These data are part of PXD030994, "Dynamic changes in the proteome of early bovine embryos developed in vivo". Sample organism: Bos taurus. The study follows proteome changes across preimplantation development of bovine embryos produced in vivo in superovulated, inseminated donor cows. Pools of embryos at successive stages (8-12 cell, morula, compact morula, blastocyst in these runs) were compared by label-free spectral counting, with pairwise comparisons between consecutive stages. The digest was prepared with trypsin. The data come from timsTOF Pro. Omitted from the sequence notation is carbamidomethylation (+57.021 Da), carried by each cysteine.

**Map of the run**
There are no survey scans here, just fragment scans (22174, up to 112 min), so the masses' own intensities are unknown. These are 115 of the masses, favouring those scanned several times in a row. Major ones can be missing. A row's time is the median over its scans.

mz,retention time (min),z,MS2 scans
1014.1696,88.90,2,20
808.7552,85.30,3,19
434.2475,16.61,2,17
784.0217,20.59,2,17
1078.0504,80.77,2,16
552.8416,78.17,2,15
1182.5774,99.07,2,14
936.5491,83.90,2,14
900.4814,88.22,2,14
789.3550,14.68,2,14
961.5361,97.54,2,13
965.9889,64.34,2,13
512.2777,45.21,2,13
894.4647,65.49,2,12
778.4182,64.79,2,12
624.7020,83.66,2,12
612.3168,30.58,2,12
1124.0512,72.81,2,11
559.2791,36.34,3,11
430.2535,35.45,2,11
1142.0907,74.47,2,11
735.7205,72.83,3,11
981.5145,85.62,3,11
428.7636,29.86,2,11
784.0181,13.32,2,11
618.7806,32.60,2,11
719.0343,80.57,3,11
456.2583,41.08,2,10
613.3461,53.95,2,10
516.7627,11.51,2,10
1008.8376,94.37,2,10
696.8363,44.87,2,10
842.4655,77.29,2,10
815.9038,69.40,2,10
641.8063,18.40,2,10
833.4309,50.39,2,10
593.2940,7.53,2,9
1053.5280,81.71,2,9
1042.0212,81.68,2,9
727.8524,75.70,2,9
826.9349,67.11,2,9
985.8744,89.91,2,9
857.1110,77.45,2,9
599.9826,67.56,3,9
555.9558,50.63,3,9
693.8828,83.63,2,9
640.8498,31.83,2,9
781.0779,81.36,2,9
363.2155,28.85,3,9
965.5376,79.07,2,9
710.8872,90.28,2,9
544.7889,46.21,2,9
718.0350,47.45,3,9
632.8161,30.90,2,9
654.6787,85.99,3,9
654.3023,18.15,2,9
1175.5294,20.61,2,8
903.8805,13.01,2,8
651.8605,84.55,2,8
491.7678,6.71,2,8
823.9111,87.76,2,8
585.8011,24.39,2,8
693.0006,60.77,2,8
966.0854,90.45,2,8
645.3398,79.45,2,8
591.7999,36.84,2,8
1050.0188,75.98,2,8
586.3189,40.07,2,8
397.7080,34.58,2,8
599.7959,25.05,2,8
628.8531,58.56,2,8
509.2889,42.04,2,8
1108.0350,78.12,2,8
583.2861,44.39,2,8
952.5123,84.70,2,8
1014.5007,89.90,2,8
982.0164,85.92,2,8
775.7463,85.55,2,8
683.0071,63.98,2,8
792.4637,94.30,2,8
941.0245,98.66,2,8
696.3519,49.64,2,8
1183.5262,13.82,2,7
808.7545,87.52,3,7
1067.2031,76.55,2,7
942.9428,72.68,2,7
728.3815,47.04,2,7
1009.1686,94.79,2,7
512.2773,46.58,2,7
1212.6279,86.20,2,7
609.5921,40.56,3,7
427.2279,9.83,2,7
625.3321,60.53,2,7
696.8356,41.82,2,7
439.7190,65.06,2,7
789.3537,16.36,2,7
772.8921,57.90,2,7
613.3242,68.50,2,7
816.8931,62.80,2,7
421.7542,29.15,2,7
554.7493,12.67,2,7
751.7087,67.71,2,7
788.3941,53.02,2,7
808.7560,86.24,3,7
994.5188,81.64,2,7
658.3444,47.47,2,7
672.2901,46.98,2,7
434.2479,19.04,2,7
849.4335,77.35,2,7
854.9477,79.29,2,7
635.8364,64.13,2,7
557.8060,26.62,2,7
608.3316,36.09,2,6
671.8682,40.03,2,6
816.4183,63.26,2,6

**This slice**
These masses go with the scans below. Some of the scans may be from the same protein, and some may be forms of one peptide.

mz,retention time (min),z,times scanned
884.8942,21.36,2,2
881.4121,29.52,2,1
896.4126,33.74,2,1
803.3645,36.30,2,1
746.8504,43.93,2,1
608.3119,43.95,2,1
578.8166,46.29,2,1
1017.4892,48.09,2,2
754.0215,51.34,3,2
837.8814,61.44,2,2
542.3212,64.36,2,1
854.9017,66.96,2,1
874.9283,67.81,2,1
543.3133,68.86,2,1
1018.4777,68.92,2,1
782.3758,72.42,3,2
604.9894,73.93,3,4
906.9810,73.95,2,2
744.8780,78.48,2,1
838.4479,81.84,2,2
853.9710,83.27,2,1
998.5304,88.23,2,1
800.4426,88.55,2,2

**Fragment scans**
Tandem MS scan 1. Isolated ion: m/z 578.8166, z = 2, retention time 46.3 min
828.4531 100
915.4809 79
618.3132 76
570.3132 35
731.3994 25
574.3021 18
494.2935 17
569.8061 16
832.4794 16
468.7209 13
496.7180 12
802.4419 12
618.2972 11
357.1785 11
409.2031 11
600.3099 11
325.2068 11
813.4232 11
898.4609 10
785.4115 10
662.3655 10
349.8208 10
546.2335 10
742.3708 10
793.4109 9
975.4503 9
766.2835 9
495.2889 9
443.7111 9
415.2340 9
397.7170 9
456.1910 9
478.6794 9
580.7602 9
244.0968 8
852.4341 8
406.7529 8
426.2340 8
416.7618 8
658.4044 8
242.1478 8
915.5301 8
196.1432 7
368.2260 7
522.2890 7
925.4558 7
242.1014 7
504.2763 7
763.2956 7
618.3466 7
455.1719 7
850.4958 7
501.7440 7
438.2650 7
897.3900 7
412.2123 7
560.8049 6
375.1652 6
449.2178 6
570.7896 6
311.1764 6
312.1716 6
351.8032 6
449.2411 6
Proposed peptides:
1. QLSPINLTDR (near certain)
Protein: RNA 3'-terminal phosphate cyclase (RTCA, Q2HJ88)
What each peak is: 504.28: y4, 618.31: y5, 731.40: y6, 828.45: y7, 915.48: y8, 242.15: b2, 426.23: b4, 600.31: y5-H2O, 898.46: y8-NH3, 449.24: y8-H2O^2+, 409.20: b4-NH3, 522.29: b5-NH3, 569.81: p-H2O^2+, 438.27: PINL internal

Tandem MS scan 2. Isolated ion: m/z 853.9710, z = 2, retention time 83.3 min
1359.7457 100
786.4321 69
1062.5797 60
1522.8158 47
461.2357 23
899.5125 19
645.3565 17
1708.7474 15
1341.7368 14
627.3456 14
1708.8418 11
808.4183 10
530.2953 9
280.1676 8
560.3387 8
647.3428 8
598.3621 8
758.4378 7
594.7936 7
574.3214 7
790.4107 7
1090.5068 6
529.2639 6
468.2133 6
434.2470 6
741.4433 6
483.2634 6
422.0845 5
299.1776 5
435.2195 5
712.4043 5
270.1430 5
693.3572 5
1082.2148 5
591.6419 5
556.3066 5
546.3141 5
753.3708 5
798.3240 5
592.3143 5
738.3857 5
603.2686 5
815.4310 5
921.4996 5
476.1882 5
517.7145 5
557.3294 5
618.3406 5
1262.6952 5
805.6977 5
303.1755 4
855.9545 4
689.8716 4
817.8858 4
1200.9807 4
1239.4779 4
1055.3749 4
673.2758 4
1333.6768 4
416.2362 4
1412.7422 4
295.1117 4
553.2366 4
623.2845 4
Proposed peptides:
1. ALYPSIYLPAALEGTK (very likely)
Protein: Hyaluronidase-1 (HYAL1, Q5E985)
What each peak is: 618.34: y6, 786.43: y8, 899.51: y9, 1062.58: y10, 1262.70: y12, 1359.75: y13, 1522.82: y14, 645.36: b6, 808.42: b7, 921.50: b8, 1341.74: y13-H2O, 627.35: b6-H2O, 790.41: b7-H2O, 461.24: LYPS internal, 574.32: PSIYL internal

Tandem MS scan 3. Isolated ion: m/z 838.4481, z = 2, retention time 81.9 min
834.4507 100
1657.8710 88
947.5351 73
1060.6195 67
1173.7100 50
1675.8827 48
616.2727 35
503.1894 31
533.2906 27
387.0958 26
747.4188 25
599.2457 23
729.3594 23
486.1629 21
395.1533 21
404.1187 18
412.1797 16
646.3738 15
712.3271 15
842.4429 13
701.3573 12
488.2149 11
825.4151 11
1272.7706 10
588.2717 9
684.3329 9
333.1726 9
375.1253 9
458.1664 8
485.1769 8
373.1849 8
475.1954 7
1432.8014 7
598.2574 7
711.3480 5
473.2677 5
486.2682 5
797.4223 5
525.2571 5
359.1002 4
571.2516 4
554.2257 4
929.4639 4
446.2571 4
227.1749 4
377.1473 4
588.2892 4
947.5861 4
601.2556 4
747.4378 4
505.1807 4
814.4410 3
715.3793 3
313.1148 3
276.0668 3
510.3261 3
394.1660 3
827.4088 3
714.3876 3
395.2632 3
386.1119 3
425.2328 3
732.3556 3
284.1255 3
Proposed peptides:
1. QDCVLLLSTISLGEK (near certain)
Protein: Nucleoplasmin-2 (NPM2, D2DSG3)
What each peak is: 333.17: y3, 446.26: y4, 533.29: y5, 646.37: y6, 747.42: y7, 834.45: y8, 947.54: y9, 1060.62: y10, 1173.71: y11, 1272.77: y12, 1432.80: y13, 404.12: b3, 503.19: b4, 616.27: b5, 729.36: b6, 842.44: b7, 929.46: b8, 386.11: b3-H2O, 387.10: b3-NH3, 485.18: b4-H2O, 486.16: b4-NH3, 598.26: b5-H2O, 599.25: b5-NH3, 711.35: b6-H2O, 712.33: b6-NH3, 825.42: b7-NH3, 475.20: a4, 701.36: a6, 814.44: a7, 1675.88: p, 227.17: LL internal, 486.27: CVLL internal, 488.21: DCVL internal

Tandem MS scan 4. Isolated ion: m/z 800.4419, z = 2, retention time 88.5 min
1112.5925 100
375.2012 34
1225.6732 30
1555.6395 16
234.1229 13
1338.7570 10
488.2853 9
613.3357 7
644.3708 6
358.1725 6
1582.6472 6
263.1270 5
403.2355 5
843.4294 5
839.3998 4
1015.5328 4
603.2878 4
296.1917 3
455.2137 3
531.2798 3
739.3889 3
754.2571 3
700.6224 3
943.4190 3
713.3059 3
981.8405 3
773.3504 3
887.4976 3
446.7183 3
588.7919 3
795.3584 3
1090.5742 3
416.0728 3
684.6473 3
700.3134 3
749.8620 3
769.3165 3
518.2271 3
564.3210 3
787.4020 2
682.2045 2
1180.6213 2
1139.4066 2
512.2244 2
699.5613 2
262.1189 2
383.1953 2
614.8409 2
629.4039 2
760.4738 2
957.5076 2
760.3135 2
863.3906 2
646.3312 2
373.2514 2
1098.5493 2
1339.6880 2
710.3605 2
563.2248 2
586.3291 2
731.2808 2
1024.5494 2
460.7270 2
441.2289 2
Proposed peptides:
1. NFILPEEIIQEVR (near certain)
Protein: MRG domain binding protein (MRGBP, E1BHM1)
What each peak is: 403.24: y3, 531.28: y4, 644.37: y5, 1015.53: y8, 1112.59: y9, 1225.67: y10, 613.34: y10^2+, 1338.76: y11, 262.12: b2, 375.20: b3, 488.29: b4, 843.43: b7, 358.17: b3-NH3, 1180.62: b10-NH3, 234.12: a2

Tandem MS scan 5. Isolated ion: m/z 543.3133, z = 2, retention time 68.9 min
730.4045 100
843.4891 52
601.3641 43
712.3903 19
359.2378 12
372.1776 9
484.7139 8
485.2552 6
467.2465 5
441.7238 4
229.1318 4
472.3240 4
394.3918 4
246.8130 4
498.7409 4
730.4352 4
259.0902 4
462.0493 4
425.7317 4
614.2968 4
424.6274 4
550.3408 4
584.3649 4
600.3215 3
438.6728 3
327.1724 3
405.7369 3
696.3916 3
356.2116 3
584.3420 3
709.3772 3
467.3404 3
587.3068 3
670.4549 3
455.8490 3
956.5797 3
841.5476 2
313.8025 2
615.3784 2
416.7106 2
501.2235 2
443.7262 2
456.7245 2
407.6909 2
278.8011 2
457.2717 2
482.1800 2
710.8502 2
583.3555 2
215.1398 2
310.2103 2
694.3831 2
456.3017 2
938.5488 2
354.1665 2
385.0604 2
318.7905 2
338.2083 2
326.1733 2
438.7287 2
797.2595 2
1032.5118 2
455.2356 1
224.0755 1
Proposed peptides:
1. ELIEELIAR (near certain)
Protein: NOP14 nucleolar protein (NOP14, F6RNL0)
What each peak is: 359.24: y3, 472.32: y4, 601.36: y5, 730.40: y6, 843.49: y7, 956.58: y8, 356.21: b3, 485.26: b4, 614.30: b5, 229.13: y2-NH3, 583.36: y5-H2O, 584.34: y5-NH3, 712.39: y6-H2O, 938.55: y8-H2O, 338.21: b3-H2O, 467.25: b4-H2O, 709.38: b6-H2O, 215.14: a2, 259.09: EE internal

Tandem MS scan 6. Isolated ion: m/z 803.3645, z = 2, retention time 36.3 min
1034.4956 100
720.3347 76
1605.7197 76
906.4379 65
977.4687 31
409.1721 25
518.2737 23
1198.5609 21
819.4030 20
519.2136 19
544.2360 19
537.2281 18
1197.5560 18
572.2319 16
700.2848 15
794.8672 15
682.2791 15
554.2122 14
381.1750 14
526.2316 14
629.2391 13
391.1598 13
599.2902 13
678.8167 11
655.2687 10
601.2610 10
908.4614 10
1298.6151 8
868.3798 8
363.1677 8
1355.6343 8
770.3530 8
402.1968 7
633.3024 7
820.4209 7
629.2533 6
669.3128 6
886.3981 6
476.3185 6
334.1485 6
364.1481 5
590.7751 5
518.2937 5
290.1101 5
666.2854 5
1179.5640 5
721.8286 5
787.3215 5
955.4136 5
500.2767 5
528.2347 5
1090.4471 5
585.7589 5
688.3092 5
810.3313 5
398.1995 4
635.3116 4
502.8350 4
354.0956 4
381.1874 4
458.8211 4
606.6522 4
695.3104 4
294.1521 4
Proposed peptides:
1. YSGTYGASVSDEELK (near certain)
Protein: MICOS complex subunit MIC19 (CHCHD3, Q5E9D3)
What each peak is: 518.27: y4, 633.30: y5, 720.33: y6, 819.40: y7, 906.44: y8, 977.47: y9, 1034.50: y10, 1197.56: y11, 599.29: y11^2+, 1298.62: y12, 1355.63: y13, 721.83: y14^2+, 409.17: b4, 572.23: b5, 629.25: b6, 700.28: b7, 787.32: b8, 886.40: b9, 500.28: y4-H2O, 1179.56: y11-H2O, 590.78: y11-NH3^2+, 669.31: y13-H2O^2+, 290.11: b3-H2O, 391.16: b4-H2O, 554.21: b5-H2O, 682.28: b7-H2O, 868.38: b9-H2O, 955.41: b10-H2O, 381.18: a4, 544.24: a5, 601.26: a6, 794.87: p-NH3^2+, 1605.72: p, 1198.56: y11 13C

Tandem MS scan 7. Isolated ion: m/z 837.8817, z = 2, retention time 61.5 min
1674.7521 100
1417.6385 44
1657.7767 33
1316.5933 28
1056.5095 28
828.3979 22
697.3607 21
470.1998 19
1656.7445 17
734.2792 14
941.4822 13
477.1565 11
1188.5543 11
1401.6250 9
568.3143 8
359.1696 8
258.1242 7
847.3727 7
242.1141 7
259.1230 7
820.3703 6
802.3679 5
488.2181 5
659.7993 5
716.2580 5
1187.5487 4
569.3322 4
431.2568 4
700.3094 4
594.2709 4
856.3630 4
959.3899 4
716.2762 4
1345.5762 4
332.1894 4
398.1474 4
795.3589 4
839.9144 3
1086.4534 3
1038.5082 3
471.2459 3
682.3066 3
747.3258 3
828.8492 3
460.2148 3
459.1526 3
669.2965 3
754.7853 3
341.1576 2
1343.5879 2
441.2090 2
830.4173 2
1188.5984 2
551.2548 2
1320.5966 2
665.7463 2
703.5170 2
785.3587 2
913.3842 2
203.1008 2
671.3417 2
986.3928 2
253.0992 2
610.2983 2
Proposed peptides:
1. AWTEMDIMEHVGQK (near certain)
Protein: Bone morphogenetic protein 15 (BMP15, Q6PX77)
What each peak is: 332.19: y3, 431.26: y4, 568.31: y5, 697.36: y6, 828.40: y7, 941.48: y8, 471.25: y8^2+, 1056.51: y9, 1187.55: y10, 594.27: y10^2+, 1316.59: y11, 1417.64: y12, 802.37: y13^2+, 258.12: b2, 359.17: b3, 488.22: b4, 734.28: b6, 847.37: b7, 1038.51: y9-H2O, 700.31: y12-H2O^2+, 341.16: b3-H2O, 470.20: b4-H2O, 716.28: b6-H2O, 460.21: a4, 1674.75: p, 398.15: MEH internal

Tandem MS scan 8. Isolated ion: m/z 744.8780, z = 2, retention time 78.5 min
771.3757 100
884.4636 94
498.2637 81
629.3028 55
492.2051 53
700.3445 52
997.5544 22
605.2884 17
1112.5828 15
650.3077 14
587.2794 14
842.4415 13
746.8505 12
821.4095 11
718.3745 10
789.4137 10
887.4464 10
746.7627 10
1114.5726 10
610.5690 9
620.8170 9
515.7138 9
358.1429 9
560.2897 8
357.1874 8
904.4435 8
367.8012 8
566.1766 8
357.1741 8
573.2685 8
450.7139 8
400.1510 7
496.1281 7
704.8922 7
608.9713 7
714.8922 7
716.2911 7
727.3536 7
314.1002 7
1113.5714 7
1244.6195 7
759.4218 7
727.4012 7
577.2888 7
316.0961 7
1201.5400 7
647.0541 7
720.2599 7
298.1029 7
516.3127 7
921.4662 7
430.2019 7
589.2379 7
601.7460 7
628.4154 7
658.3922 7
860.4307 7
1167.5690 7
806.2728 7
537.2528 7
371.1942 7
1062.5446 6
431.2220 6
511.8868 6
Proposed peptides:
1. TFQDILAAMPEPR (near certain)
Protein: Hyaluronidase-1 (HYAL1, Q5E985)
What each peak is: 498.26: y4, 629.30: y5, 700.34: y6, 771.38: y7, 884.46: y8, 997.55: y9, 1112.58: y10, 620.82: y11^2+, 492.21: b4, 605.29: b5, 718.37: b6, 789.41: b7, 587.28: b5-H2O, 842.44: b8-H2O, 357.17: QDI internal, 358.14: MPE internal

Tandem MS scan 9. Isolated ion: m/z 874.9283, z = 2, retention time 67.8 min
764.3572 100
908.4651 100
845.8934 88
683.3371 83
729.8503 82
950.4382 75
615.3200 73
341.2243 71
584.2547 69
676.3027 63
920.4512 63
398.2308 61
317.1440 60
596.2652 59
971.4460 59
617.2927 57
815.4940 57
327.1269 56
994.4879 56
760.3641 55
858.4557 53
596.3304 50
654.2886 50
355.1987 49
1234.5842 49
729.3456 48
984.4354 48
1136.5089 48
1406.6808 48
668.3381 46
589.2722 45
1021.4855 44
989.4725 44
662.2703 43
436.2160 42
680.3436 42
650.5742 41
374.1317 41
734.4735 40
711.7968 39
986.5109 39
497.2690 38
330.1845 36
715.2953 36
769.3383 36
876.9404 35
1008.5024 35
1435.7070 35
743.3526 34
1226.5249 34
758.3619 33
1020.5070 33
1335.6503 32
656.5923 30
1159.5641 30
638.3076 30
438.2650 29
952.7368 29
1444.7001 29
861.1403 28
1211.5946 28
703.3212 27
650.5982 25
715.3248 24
Proposed peptides:
1. SAALATVNAWAEQTGMK (very likely)
Protein: Cytoskeleton-associated protein 5 (CKAP5, A0AAA9T894)
What each peak is: 436.22: y4, 764.36: y7, 950.44: y8, 1021.49: y9, 1234.58: y11, 1335.65: y12, 1406.68: y13, 676.30: y6-NH3, 497.27: b6-H2O, 596.33: b7-H2O

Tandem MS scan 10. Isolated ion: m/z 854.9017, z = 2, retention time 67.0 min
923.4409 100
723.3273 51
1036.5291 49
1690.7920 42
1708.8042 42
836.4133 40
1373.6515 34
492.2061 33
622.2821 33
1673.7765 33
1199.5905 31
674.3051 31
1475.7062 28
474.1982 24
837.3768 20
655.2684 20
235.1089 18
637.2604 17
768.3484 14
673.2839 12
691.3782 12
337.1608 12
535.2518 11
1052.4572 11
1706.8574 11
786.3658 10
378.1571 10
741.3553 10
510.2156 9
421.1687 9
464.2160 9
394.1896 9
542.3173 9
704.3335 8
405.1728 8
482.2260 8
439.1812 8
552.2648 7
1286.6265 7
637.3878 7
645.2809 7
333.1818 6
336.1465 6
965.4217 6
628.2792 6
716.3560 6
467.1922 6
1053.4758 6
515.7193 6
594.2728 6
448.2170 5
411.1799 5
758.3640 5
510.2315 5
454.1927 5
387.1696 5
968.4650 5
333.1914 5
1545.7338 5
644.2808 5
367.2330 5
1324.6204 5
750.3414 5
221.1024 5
Proposed peptides:
1. YATSSYLSLTSSDWK (likely)
What each peak is: 333.19: y2, 448.22: y3, 535.25: y4, 622.28: y5, 723.33: y6, 836.41: y7, 923.44: y8, 1036.53: y9, 1199.59: y10, 1286.63: y11, 1373.65: y12, 1545.73: y14, 235.11: b2, 510.22: b5, 673.28: b6, 786.37: b7, 405.17: b4-H2O, 492.21: b5-H2O, 655.27: b6-H2O, 768.35: b7-H2O, 968.47: b9-H2O, 482.23: a5, 1708.80: p, 439.18: TSSY internal

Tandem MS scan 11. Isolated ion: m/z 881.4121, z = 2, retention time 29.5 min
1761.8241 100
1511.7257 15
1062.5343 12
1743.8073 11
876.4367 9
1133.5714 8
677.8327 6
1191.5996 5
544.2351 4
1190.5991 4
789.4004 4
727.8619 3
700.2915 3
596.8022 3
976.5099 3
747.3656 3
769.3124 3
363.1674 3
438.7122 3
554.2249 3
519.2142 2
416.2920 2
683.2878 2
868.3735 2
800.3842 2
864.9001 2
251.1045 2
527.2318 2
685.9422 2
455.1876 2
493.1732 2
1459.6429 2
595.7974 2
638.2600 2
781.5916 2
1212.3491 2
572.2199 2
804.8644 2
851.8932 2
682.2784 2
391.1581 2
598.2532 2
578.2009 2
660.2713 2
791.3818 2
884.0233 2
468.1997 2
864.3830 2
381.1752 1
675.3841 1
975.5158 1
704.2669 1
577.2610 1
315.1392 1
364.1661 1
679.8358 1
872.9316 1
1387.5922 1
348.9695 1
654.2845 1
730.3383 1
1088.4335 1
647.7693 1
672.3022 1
Compared with scan 6, the neutral mass is about 156.10 Da heavier. Recurring here: that scan's b7. Shifted by that mass: that scan's y5 to 789.40 (y6 here), y6 to 876.44 (y7 here), y7 to 975.52 (y8 here), y8 to 1062.53 (y9 here), y9 to 1133.57 (y10 here).
Proposed peptides:
1. YSGTYGASVSDEELKR (near certain)
Protein: MICOS complex subunit MIC19 (CHCHD3, Q5E9D3)
What each peak is: 416.29: y3, 789.40: y6, 876.44: y7, 975.52: y8, 1062.53: y9, 1133.57: y10, 1190.60: y11, 595.80: y11^2+, 727.86: y13^2+, 1511.73: y14, 251.10: b2, 700.29: b7, 1088.43: b11, 1459.64: b14, 747.37: y14-H2O^2+, 791.38: y15-NH3^2+, 391.16: b4-H2O, 554.22: b5-H2O, 682.28: b7-H2O, 769.31: b8-H2O, 868.37: b9-H2O, 1761.82: p, 1191.60: y11 13C

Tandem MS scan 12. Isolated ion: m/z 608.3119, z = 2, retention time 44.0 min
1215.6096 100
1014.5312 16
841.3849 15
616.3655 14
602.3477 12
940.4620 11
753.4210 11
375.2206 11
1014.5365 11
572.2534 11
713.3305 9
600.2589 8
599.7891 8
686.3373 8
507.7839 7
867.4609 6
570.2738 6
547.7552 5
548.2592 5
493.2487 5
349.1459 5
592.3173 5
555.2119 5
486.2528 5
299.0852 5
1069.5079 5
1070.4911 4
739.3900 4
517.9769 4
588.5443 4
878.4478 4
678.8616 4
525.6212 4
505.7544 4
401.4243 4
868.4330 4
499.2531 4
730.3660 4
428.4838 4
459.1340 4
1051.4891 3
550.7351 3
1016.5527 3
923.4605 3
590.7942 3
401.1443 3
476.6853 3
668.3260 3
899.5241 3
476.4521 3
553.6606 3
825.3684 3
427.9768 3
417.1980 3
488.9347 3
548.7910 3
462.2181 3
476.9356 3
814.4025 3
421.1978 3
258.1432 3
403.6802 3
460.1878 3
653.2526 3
Proposed peptides: unassigned

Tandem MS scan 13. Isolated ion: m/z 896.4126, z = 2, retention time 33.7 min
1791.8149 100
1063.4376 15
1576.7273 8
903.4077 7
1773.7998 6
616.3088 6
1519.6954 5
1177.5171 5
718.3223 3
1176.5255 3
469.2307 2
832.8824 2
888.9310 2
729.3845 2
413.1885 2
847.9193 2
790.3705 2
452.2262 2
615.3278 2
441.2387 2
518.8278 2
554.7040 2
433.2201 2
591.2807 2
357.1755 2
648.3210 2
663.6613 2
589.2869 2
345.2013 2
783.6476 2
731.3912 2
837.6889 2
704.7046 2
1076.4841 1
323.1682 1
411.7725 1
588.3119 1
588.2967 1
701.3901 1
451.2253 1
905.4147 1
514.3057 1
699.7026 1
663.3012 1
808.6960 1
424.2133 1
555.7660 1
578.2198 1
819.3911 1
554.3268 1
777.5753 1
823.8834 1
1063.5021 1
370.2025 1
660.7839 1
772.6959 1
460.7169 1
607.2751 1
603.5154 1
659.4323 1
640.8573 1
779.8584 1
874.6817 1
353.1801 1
Proposed peptides:
1. AGSGPVFLCGQEHYNR (near certain)
Protein: Nucleoplasmin-2 (NPM2, D2DSG3)
What each peak is: 452.23: y3, 589.29: y4, 718.32: y5, 903.41: y7, 1063.44: y8, 1176.53: y9, 1519.70: y12, 1576.73: y13, 616.31: b7, 729.38: b8, 779.86: y13-H2O^2+, 823.88: y14-NH3^2+, 451.23: b6-H2O, 588.31: a7, 1791.81: p

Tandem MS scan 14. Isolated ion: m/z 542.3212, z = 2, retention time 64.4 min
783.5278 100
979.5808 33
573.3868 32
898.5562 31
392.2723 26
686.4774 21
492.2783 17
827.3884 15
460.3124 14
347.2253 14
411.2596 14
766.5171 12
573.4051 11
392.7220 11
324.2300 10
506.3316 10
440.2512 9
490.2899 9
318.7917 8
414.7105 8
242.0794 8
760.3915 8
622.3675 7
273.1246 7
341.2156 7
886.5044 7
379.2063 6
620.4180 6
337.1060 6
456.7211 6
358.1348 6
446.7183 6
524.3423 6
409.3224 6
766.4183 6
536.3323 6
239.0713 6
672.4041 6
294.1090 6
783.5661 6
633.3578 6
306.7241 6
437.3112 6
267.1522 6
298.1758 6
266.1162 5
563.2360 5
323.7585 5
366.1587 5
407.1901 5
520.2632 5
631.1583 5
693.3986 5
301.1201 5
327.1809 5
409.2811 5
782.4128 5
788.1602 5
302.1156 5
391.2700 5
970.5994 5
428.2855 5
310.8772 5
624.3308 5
Proposed peptides:
1. NADPLLISLK (near certain)
Protein: Coronin (CORO1C, A0AAA9SY31)
What each peak is: 347.23: y3, 460.31: y4, 573.41: y5, 686.48: y6, 783.53: y7, 392.27: y7^2+, 898.56: y8, 301.12: b3, 624.33: b6, 766.52: y7-NH3, 273.12: a3, 437.31: PLLI internal, 524.34: PLLIS internal

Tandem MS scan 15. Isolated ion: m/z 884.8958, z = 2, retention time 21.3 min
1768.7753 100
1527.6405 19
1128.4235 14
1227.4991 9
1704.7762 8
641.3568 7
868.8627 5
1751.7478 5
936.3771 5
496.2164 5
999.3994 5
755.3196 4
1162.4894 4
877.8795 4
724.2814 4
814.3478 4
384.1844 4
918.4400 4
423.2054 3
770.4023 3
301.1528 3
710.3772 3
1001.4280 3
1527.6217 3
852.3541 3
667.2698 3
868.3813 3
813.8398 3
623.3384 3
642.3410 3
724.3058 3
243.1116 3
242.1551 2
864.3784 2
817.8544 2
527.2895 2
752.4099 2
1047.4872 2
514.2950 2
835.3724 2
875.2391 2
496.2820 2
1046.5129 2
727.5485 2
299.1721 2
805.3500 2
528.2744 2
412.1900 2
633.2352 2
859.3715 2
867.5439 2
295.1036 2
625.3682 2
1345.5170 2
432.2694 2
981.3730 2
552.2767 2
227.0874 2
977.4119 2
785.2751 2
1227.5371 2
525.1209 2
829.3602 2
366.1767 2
Proposed peptides:
1. IQGGSVVEM[+15.9949]QGDEM[+15.9949]TR (near certain)
Protein: Isocitrate dehydrogenase [NADP] cytoplasmic (IDH1, Q9XSG3)
What each peak is: 423.21: y3, 667.27: y5, 724.28: y6, 852.35: y7, 999.40: y8, 1128.42: y9, 1227.50: y10, 1527.64: y14, 299.17: b3, 641.36: b7, 770.40: b8, 981.37: y8-H2O, 755.32: y14-H2O^2+, 1768.78: p, 301.15: GGSV internal

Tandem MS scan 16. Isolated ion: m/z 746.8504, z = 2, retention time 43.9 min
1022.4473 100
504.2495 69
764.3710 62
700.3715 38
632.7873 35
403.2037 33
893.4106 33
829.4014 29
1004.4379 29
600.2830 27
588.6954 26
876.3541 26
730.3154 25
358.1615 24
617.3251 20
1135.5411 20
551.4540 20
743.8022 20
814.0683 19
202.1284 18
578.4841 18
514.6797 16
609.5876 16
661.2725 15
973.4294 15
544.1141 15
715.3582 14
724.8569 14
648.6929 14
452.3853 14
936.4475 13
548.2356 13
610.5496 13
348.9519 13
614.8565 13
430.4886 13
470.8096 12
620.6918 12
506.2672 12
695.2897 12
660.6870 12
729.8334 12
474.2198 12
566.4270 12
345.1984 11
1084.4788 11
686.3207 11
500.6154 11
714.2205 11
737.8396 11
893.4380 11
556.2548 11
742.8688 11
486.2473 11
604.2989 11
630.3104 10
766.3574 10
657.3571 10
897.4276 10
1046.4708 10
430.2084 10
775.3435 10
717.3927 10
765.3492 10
Proposed peptides:
1. IDELEEM[+15.9949]LTNNR (near certain)
Protein: NADH dehydrogenase [ubiquinone] iron-sulfur protein 2, mitochondrial (NDUFS2, P17694)
What each peak is: 403.20: y3, 504.25: y4, 617.33: y5, 764.37: y6, 893.41: y7, 1022.45: y8, 1135.54: y9, 632.79: y10^2+, 358.16: b3, 600.28: b5, 876.35: b7, 486.25: y4-H2O, 700.37: y6-CH4SO, 1004.44: y8-H2O, 737.84: p-H2O^2+

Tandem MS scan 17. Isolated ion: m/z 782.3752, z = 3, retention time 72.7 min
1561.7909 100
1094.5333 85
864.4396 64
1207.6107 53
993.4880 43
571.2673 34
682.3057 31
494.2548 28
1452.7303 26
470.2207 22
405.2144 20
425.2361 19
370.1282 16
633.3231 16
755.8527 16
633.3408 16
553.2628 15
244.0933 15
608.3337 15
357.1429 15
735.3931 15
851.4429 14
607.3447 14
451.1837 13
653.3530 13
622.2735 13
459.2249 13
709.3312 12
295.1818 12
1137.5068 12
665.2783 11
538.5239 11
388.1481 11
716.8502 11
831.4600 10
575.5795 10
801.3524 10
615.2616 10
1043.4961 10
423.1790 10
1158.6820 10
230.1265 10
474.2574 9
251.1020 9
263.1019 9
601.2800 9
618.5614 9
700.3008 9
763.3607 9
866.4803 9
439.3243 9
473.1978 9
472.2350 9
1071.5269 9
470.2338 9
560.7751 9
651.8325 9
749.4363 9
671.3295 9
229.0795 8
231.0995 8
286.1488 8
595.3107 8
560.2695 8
Proposed peptides: unassigned

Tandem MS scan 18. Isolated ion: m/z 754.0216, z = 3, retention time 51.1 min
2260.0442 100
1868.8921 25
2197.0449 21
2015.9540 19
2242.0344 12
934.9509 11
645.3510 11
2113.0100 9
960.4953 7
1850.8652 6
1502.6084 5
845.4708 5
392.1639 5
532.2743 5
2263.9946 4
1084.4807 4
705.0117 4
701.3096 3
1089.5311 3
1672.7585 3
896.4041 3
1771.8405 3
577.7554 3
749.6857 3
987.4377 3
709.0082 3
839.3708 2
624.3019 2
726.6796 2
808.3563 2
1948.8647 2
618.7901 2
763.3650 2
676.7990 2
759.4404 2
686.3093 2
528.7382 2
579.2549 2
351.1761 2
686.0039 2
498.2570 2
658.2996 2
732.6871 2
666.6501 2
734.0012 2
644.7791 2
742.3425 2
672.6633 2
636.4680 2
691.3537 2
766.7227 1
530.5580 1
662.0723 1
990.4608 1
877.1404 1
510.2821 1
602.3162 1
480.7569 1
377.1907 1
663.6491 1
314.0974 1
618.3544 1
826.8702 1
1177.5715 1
Proposed peptides:
1. M[+15.9949]PFPVNHGTSSEDSLLQDAAK (near certain)
Protein: Ubiquitin carboxyl-terminal hydrolase isozyme L1 (UCHL1, P23356)
What each peak is: 532.27: y5, 645.35: y6, 845.47: y8, 960.50: y9, 480.76: y9^2+, 1089.53: y10, 1672.76: y16, 1771.84: y17, 1868.89: y18, 934.95: y18^2+, 2015.95: y19, 2113.01: y20, 705.01: y20^3+, 392.16: b3, 839.37: b7, 896.40: b8, 1084.48: b10, 1502.61: b14, 808.36: b15^2+, 1850.87: y18-H2O, 577.76: b11-NH3^2+, 732.69: p-CH4SO^3+, 2260.04: p, 351.18: VNH internal

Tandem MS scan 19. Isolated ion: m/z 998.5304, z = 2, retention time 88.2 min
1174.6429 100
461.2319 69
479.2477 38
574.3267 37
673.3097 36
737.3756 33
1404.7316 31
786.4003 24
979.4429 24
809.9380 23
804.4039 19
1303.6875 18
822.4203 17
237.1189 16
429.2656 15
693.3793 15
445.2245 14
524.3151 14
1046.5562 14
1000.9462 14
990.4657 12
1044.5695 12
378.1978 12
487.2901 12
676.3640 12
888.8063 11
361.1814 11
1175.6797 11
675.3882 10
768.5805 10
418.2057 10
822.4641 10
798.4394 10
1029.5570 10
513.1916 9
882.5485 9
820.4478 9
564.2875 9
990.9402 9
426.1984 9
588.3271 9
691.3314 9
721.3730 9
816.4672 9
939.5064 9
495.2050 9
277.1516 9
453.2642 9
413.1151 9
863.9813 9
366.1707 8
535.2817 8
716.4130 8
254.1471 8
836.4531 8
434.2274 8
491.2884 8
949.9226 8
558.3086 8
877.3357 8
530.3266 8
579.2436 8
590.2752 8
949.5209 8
Proposed peptides:
1. TYLTITEPQLVNSFLEK (near certain)
Protein: Ribosomal RNA processing 12 homolog (RRP12, A0A3Q1M070)
What each peak is: 737.38: y6, 836.45: y7, 949.52: y8, 1174.64: y10, 1303.69: y11, 1404.73: y12, 809.94: y14^2+, 378.20: b3, 479.25: b4, 693.38: b6, 822.42: b7, 939.51: y16-NH3^2+, 461.23: b4-H2O, 574.33: b5-H2O, 804.40: b7-H2O, 237.12: a2, 277.15: YL internal, 429.27: LTIT internal, 445.22: TITE internal, 491.29: YLTI internal

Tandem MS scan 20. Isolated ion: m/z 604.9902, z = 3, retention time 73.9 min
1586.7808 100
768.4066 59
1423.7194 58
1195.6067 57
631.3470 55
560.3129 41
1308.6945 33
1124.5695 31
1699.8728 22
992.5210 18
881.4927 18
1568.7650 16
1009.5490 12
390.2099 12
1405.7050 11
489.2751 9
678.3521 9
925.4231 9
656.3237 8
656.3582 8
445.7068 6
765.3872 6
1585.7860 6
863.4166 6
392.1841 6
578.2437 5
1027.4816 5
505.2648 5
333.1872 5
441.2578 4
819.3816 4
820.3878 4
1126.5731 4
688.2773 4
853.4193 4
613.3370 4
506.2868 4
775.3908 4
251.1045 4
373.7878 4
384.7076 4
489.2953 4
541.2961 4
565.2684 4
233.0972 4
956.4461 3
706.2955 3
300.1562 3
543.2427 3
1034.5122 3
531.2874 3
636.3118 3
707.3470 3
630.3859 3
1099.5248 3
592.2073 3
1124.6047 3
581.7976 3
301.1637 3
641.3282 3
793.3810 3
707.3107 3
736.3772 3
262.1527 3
Proposed peptides:
1. LLYDLADQLHAAVGASR (near certain)
Protein: Electron transfer flavoprotein subunit alpha, mitochondrial (ETFA, Q2KJE4)
What each peak is: 262.15: y2, 333.19: y3, 390.21: y4, 489.28: y5, 560.31: y6, 631.35: y7, 768.41: y8, 384.71: y8^2+, 881.49: y9, 1009.55: y10, 1124.57: y11, 1195.61: y12, 1308.69: y13, 1423.72: y14, 1586.78: y15, 1699.87: y16, 505.26: b4, 613.34: y7-H2O, 992.52: y10-NH3, 1405.71: y14-H2O, 1568.77: y15-H2O, 300.16: DLA internal

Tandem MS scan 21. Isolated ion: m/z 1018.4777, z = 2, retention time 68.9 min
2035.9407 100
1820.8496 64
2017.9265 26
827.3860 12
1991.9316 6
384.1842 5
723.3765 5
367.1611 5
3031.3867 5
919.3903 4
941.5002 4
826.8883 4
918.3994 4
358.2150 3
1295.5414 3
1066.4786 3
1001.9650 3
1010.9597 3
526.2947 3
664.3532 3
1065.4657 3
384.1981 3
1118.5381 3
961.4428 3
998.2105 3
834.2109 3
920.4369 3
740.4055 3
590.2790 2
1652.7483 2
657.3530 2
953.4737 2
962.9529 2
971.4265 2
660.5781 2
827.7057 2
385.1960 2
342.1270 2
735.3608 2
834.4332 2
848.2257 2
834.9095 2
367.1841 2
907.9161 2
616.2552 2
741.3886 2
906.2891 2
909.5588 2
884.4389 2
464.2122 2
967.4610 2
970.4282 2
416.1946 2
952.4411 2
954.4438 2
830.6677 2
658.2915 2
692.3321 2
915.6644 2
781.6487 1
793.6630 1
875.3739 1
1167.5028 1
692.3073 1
Proposed peptides:
1. NTPAPFIETFPEDEEATK (very likely)
Protein: Glutamate--cysteine ligase (GCLC, A0A3Q1LUC8)
What each peak is: 692.31: y6, 918.40: y8, 1065.47: y9, 1295.54: y11, 1652.75: y14, 826.89: y14^2+, 1820.85: y16, 961.44: y17^2+, 384.18: b4, 741.39: b7, 1118.54: b10, 952.44: y17-H2O^2+, 367.16: b4-NH3, 464.21: b5-NH3, 723.38: b7-H2O, 953.47: b9-H2O, 954.44: b9-NH3, 2035.94: p, 342.13: PED internal, 526.29: PAPFI internal, 735.36: PFIETF internal

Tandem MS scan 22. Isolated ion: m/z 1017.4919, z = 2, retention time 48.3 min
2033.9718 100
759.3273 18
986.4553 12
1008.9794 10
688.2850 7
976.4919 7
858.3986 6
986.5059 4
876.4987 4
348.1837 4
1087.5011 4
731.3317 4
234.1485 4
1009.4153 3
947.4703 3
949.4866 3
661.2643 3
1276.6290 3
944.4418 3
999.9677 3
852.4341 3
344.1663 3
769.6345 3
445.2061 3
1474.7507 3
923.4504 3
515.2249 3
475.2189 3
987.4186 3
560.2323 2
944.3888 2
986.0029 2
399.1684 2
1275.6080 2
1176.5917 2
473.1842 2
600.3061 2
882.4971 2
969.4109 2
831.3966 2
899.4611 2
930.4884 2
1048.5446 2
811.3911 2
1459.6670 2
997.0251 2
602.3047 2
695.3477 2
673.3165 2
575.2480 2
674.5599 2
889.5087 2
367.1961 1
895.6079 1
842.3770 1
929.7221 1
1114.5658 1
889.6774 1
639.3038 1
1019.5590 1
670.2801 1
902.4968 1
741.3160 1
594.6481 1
Proposed peptides:
1. SPM[+15.9949]VEQAVQTGSLDNLNSK (near certain)
Protein: LSM family member 14B (LSM14B, E1BEY9)
What each peak is: 234.15: y2, 348.18: y3, 947.47: y9, 1048.54: y10, 1176.59: y11, 1474.75: y14, 560.23: b5, 688.29: b6, 759.33: b7, 858.40: b8, 986.46: b9, 1087.50: b10, 1459.67: b14, 673.32: y6-NH3, 367.20: b4-CH4SO, 670.28: b6-H2O, 741.32: b7-H2O, 969.41: b9-NH3, 731.33: a7, 1008.98: p-NH3^2+, 2033.97: p

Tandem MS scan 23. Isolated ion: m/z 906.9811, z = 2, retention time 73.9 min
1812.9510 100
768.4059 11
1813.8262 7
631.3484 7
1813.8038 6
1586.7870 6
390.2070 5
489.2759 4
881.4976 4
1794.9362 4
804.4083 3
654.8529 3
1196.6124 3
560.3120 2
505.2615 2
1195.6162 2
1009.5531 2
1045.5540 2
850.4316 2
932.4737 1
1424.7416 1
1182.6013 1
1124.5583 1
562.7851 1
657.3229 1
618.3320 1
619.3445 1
The same neutral mass as scan 20, in a different charge state and at about the same time. Shared peaks include that scan's y6, y7, y8, y9, y10, y11, y12 and y15.
Proposed peptides:
1. LLYDLADQLHAAVGASR (near certain)
Protein: Electron transfer flavoprotein subunit alpha, mitochondrial (ETFA, Q2KJE4)
What each peak is: 390.21: y4, 489.28: y5, 560.31: y6, 631.35: y7, 768.41: y8, 881.50: y9, 1009.55: y10, 1124.56: y11, 562.79: y11^2+, 1195.62: y12, 654.85: y13^2+, 1586.79: y15, 850.43: y16^2+, 505.26: b4, 804.41: b7, 932.47: b8, 1045.55: b9, 1182.60: b10, 618.33: b11-H2O^2+, 1812.95: p, 1196.61: y12 13C

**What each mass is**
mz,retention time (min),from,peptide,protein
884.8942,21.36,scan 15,IQGGSVVEM[+15.9949]QGDEM[+15.9949]TR,IDH1
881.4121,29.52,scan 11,YSGTYGASVSDEELKR,CHCHD3
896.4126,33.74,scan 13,AGSGPVFLCGQEHYNR,NPM2
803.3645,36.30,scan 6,YSGTYGASVSDEELK,CHCHD3
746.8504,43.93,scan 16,IDELEEM[+15.9949]LTNNR,NDUFS2
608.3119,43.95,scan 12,unknown,-
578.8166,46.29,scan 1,QLSPINLTDR,RTCA
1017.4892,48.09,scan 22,SPM[+15.9949]VEQAVQTGSLDNLNSK,LSM14B
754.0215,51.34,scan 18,M[+15.9949]PFPVNHGTSSEDSLLQDAAK,UCHL1
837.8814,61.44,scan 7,AWTEMDIMEHVGQK,BMP15
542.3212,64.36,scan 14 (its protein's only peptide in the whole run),NADPLLISLK,CORO1C (rests on one peptide)
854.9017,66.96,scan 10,YATSSYLSLTSSDWK (uncertain),-
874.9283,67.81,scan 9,SAALATVNAWAEQTGMK,CKAP5
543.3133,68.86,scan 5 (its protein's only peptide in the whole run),ELIEELIAR,NOP14 (rests on one peptide)
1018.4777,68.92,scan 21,NTPAPFIETFPEDEEATK,GCLC
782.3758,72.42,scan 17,unknown,-
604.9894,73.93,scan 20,LLYDLADQLHAAVGASR,ETFA
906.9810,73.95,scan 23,LLYDLADQLHAAVGASR,ETFA
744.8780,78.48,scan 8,TFQDILAAMPEPR,HYAL1
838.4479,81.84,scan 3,QDCVLLLSTISLGEK,NPM2
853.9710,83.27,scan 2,ALYPSIYLPAALEGTK,HYAL1
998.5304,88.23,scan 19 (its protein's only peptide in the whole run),TYLTITEPQLVNSFLEK,RRP12 (rests on one peptide)
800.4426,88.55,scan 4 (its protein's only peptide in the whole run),NFILPEEIIQEVR,MRGBP (rests on one peptide)

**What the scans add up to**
- Scans 2 and 8: 2 peptides of Hyaluronidase-1 (HYAL1, Q5E985). These scans cover residues 124-136 and 256-271 of its 450 residues.
- Scans 3 and 13: 2 peptides of Nucleoplasmin-2 (NPM2, D2DSG3). These scans cover residues 40-54 and 107-122 of its 200 residues.
- Scans 6 and 11: 2 peptides of MICOS complex subunit MIC19 (CHCHD3, Q5E9D3). These scans cover residues 49-64 of its 227 residues.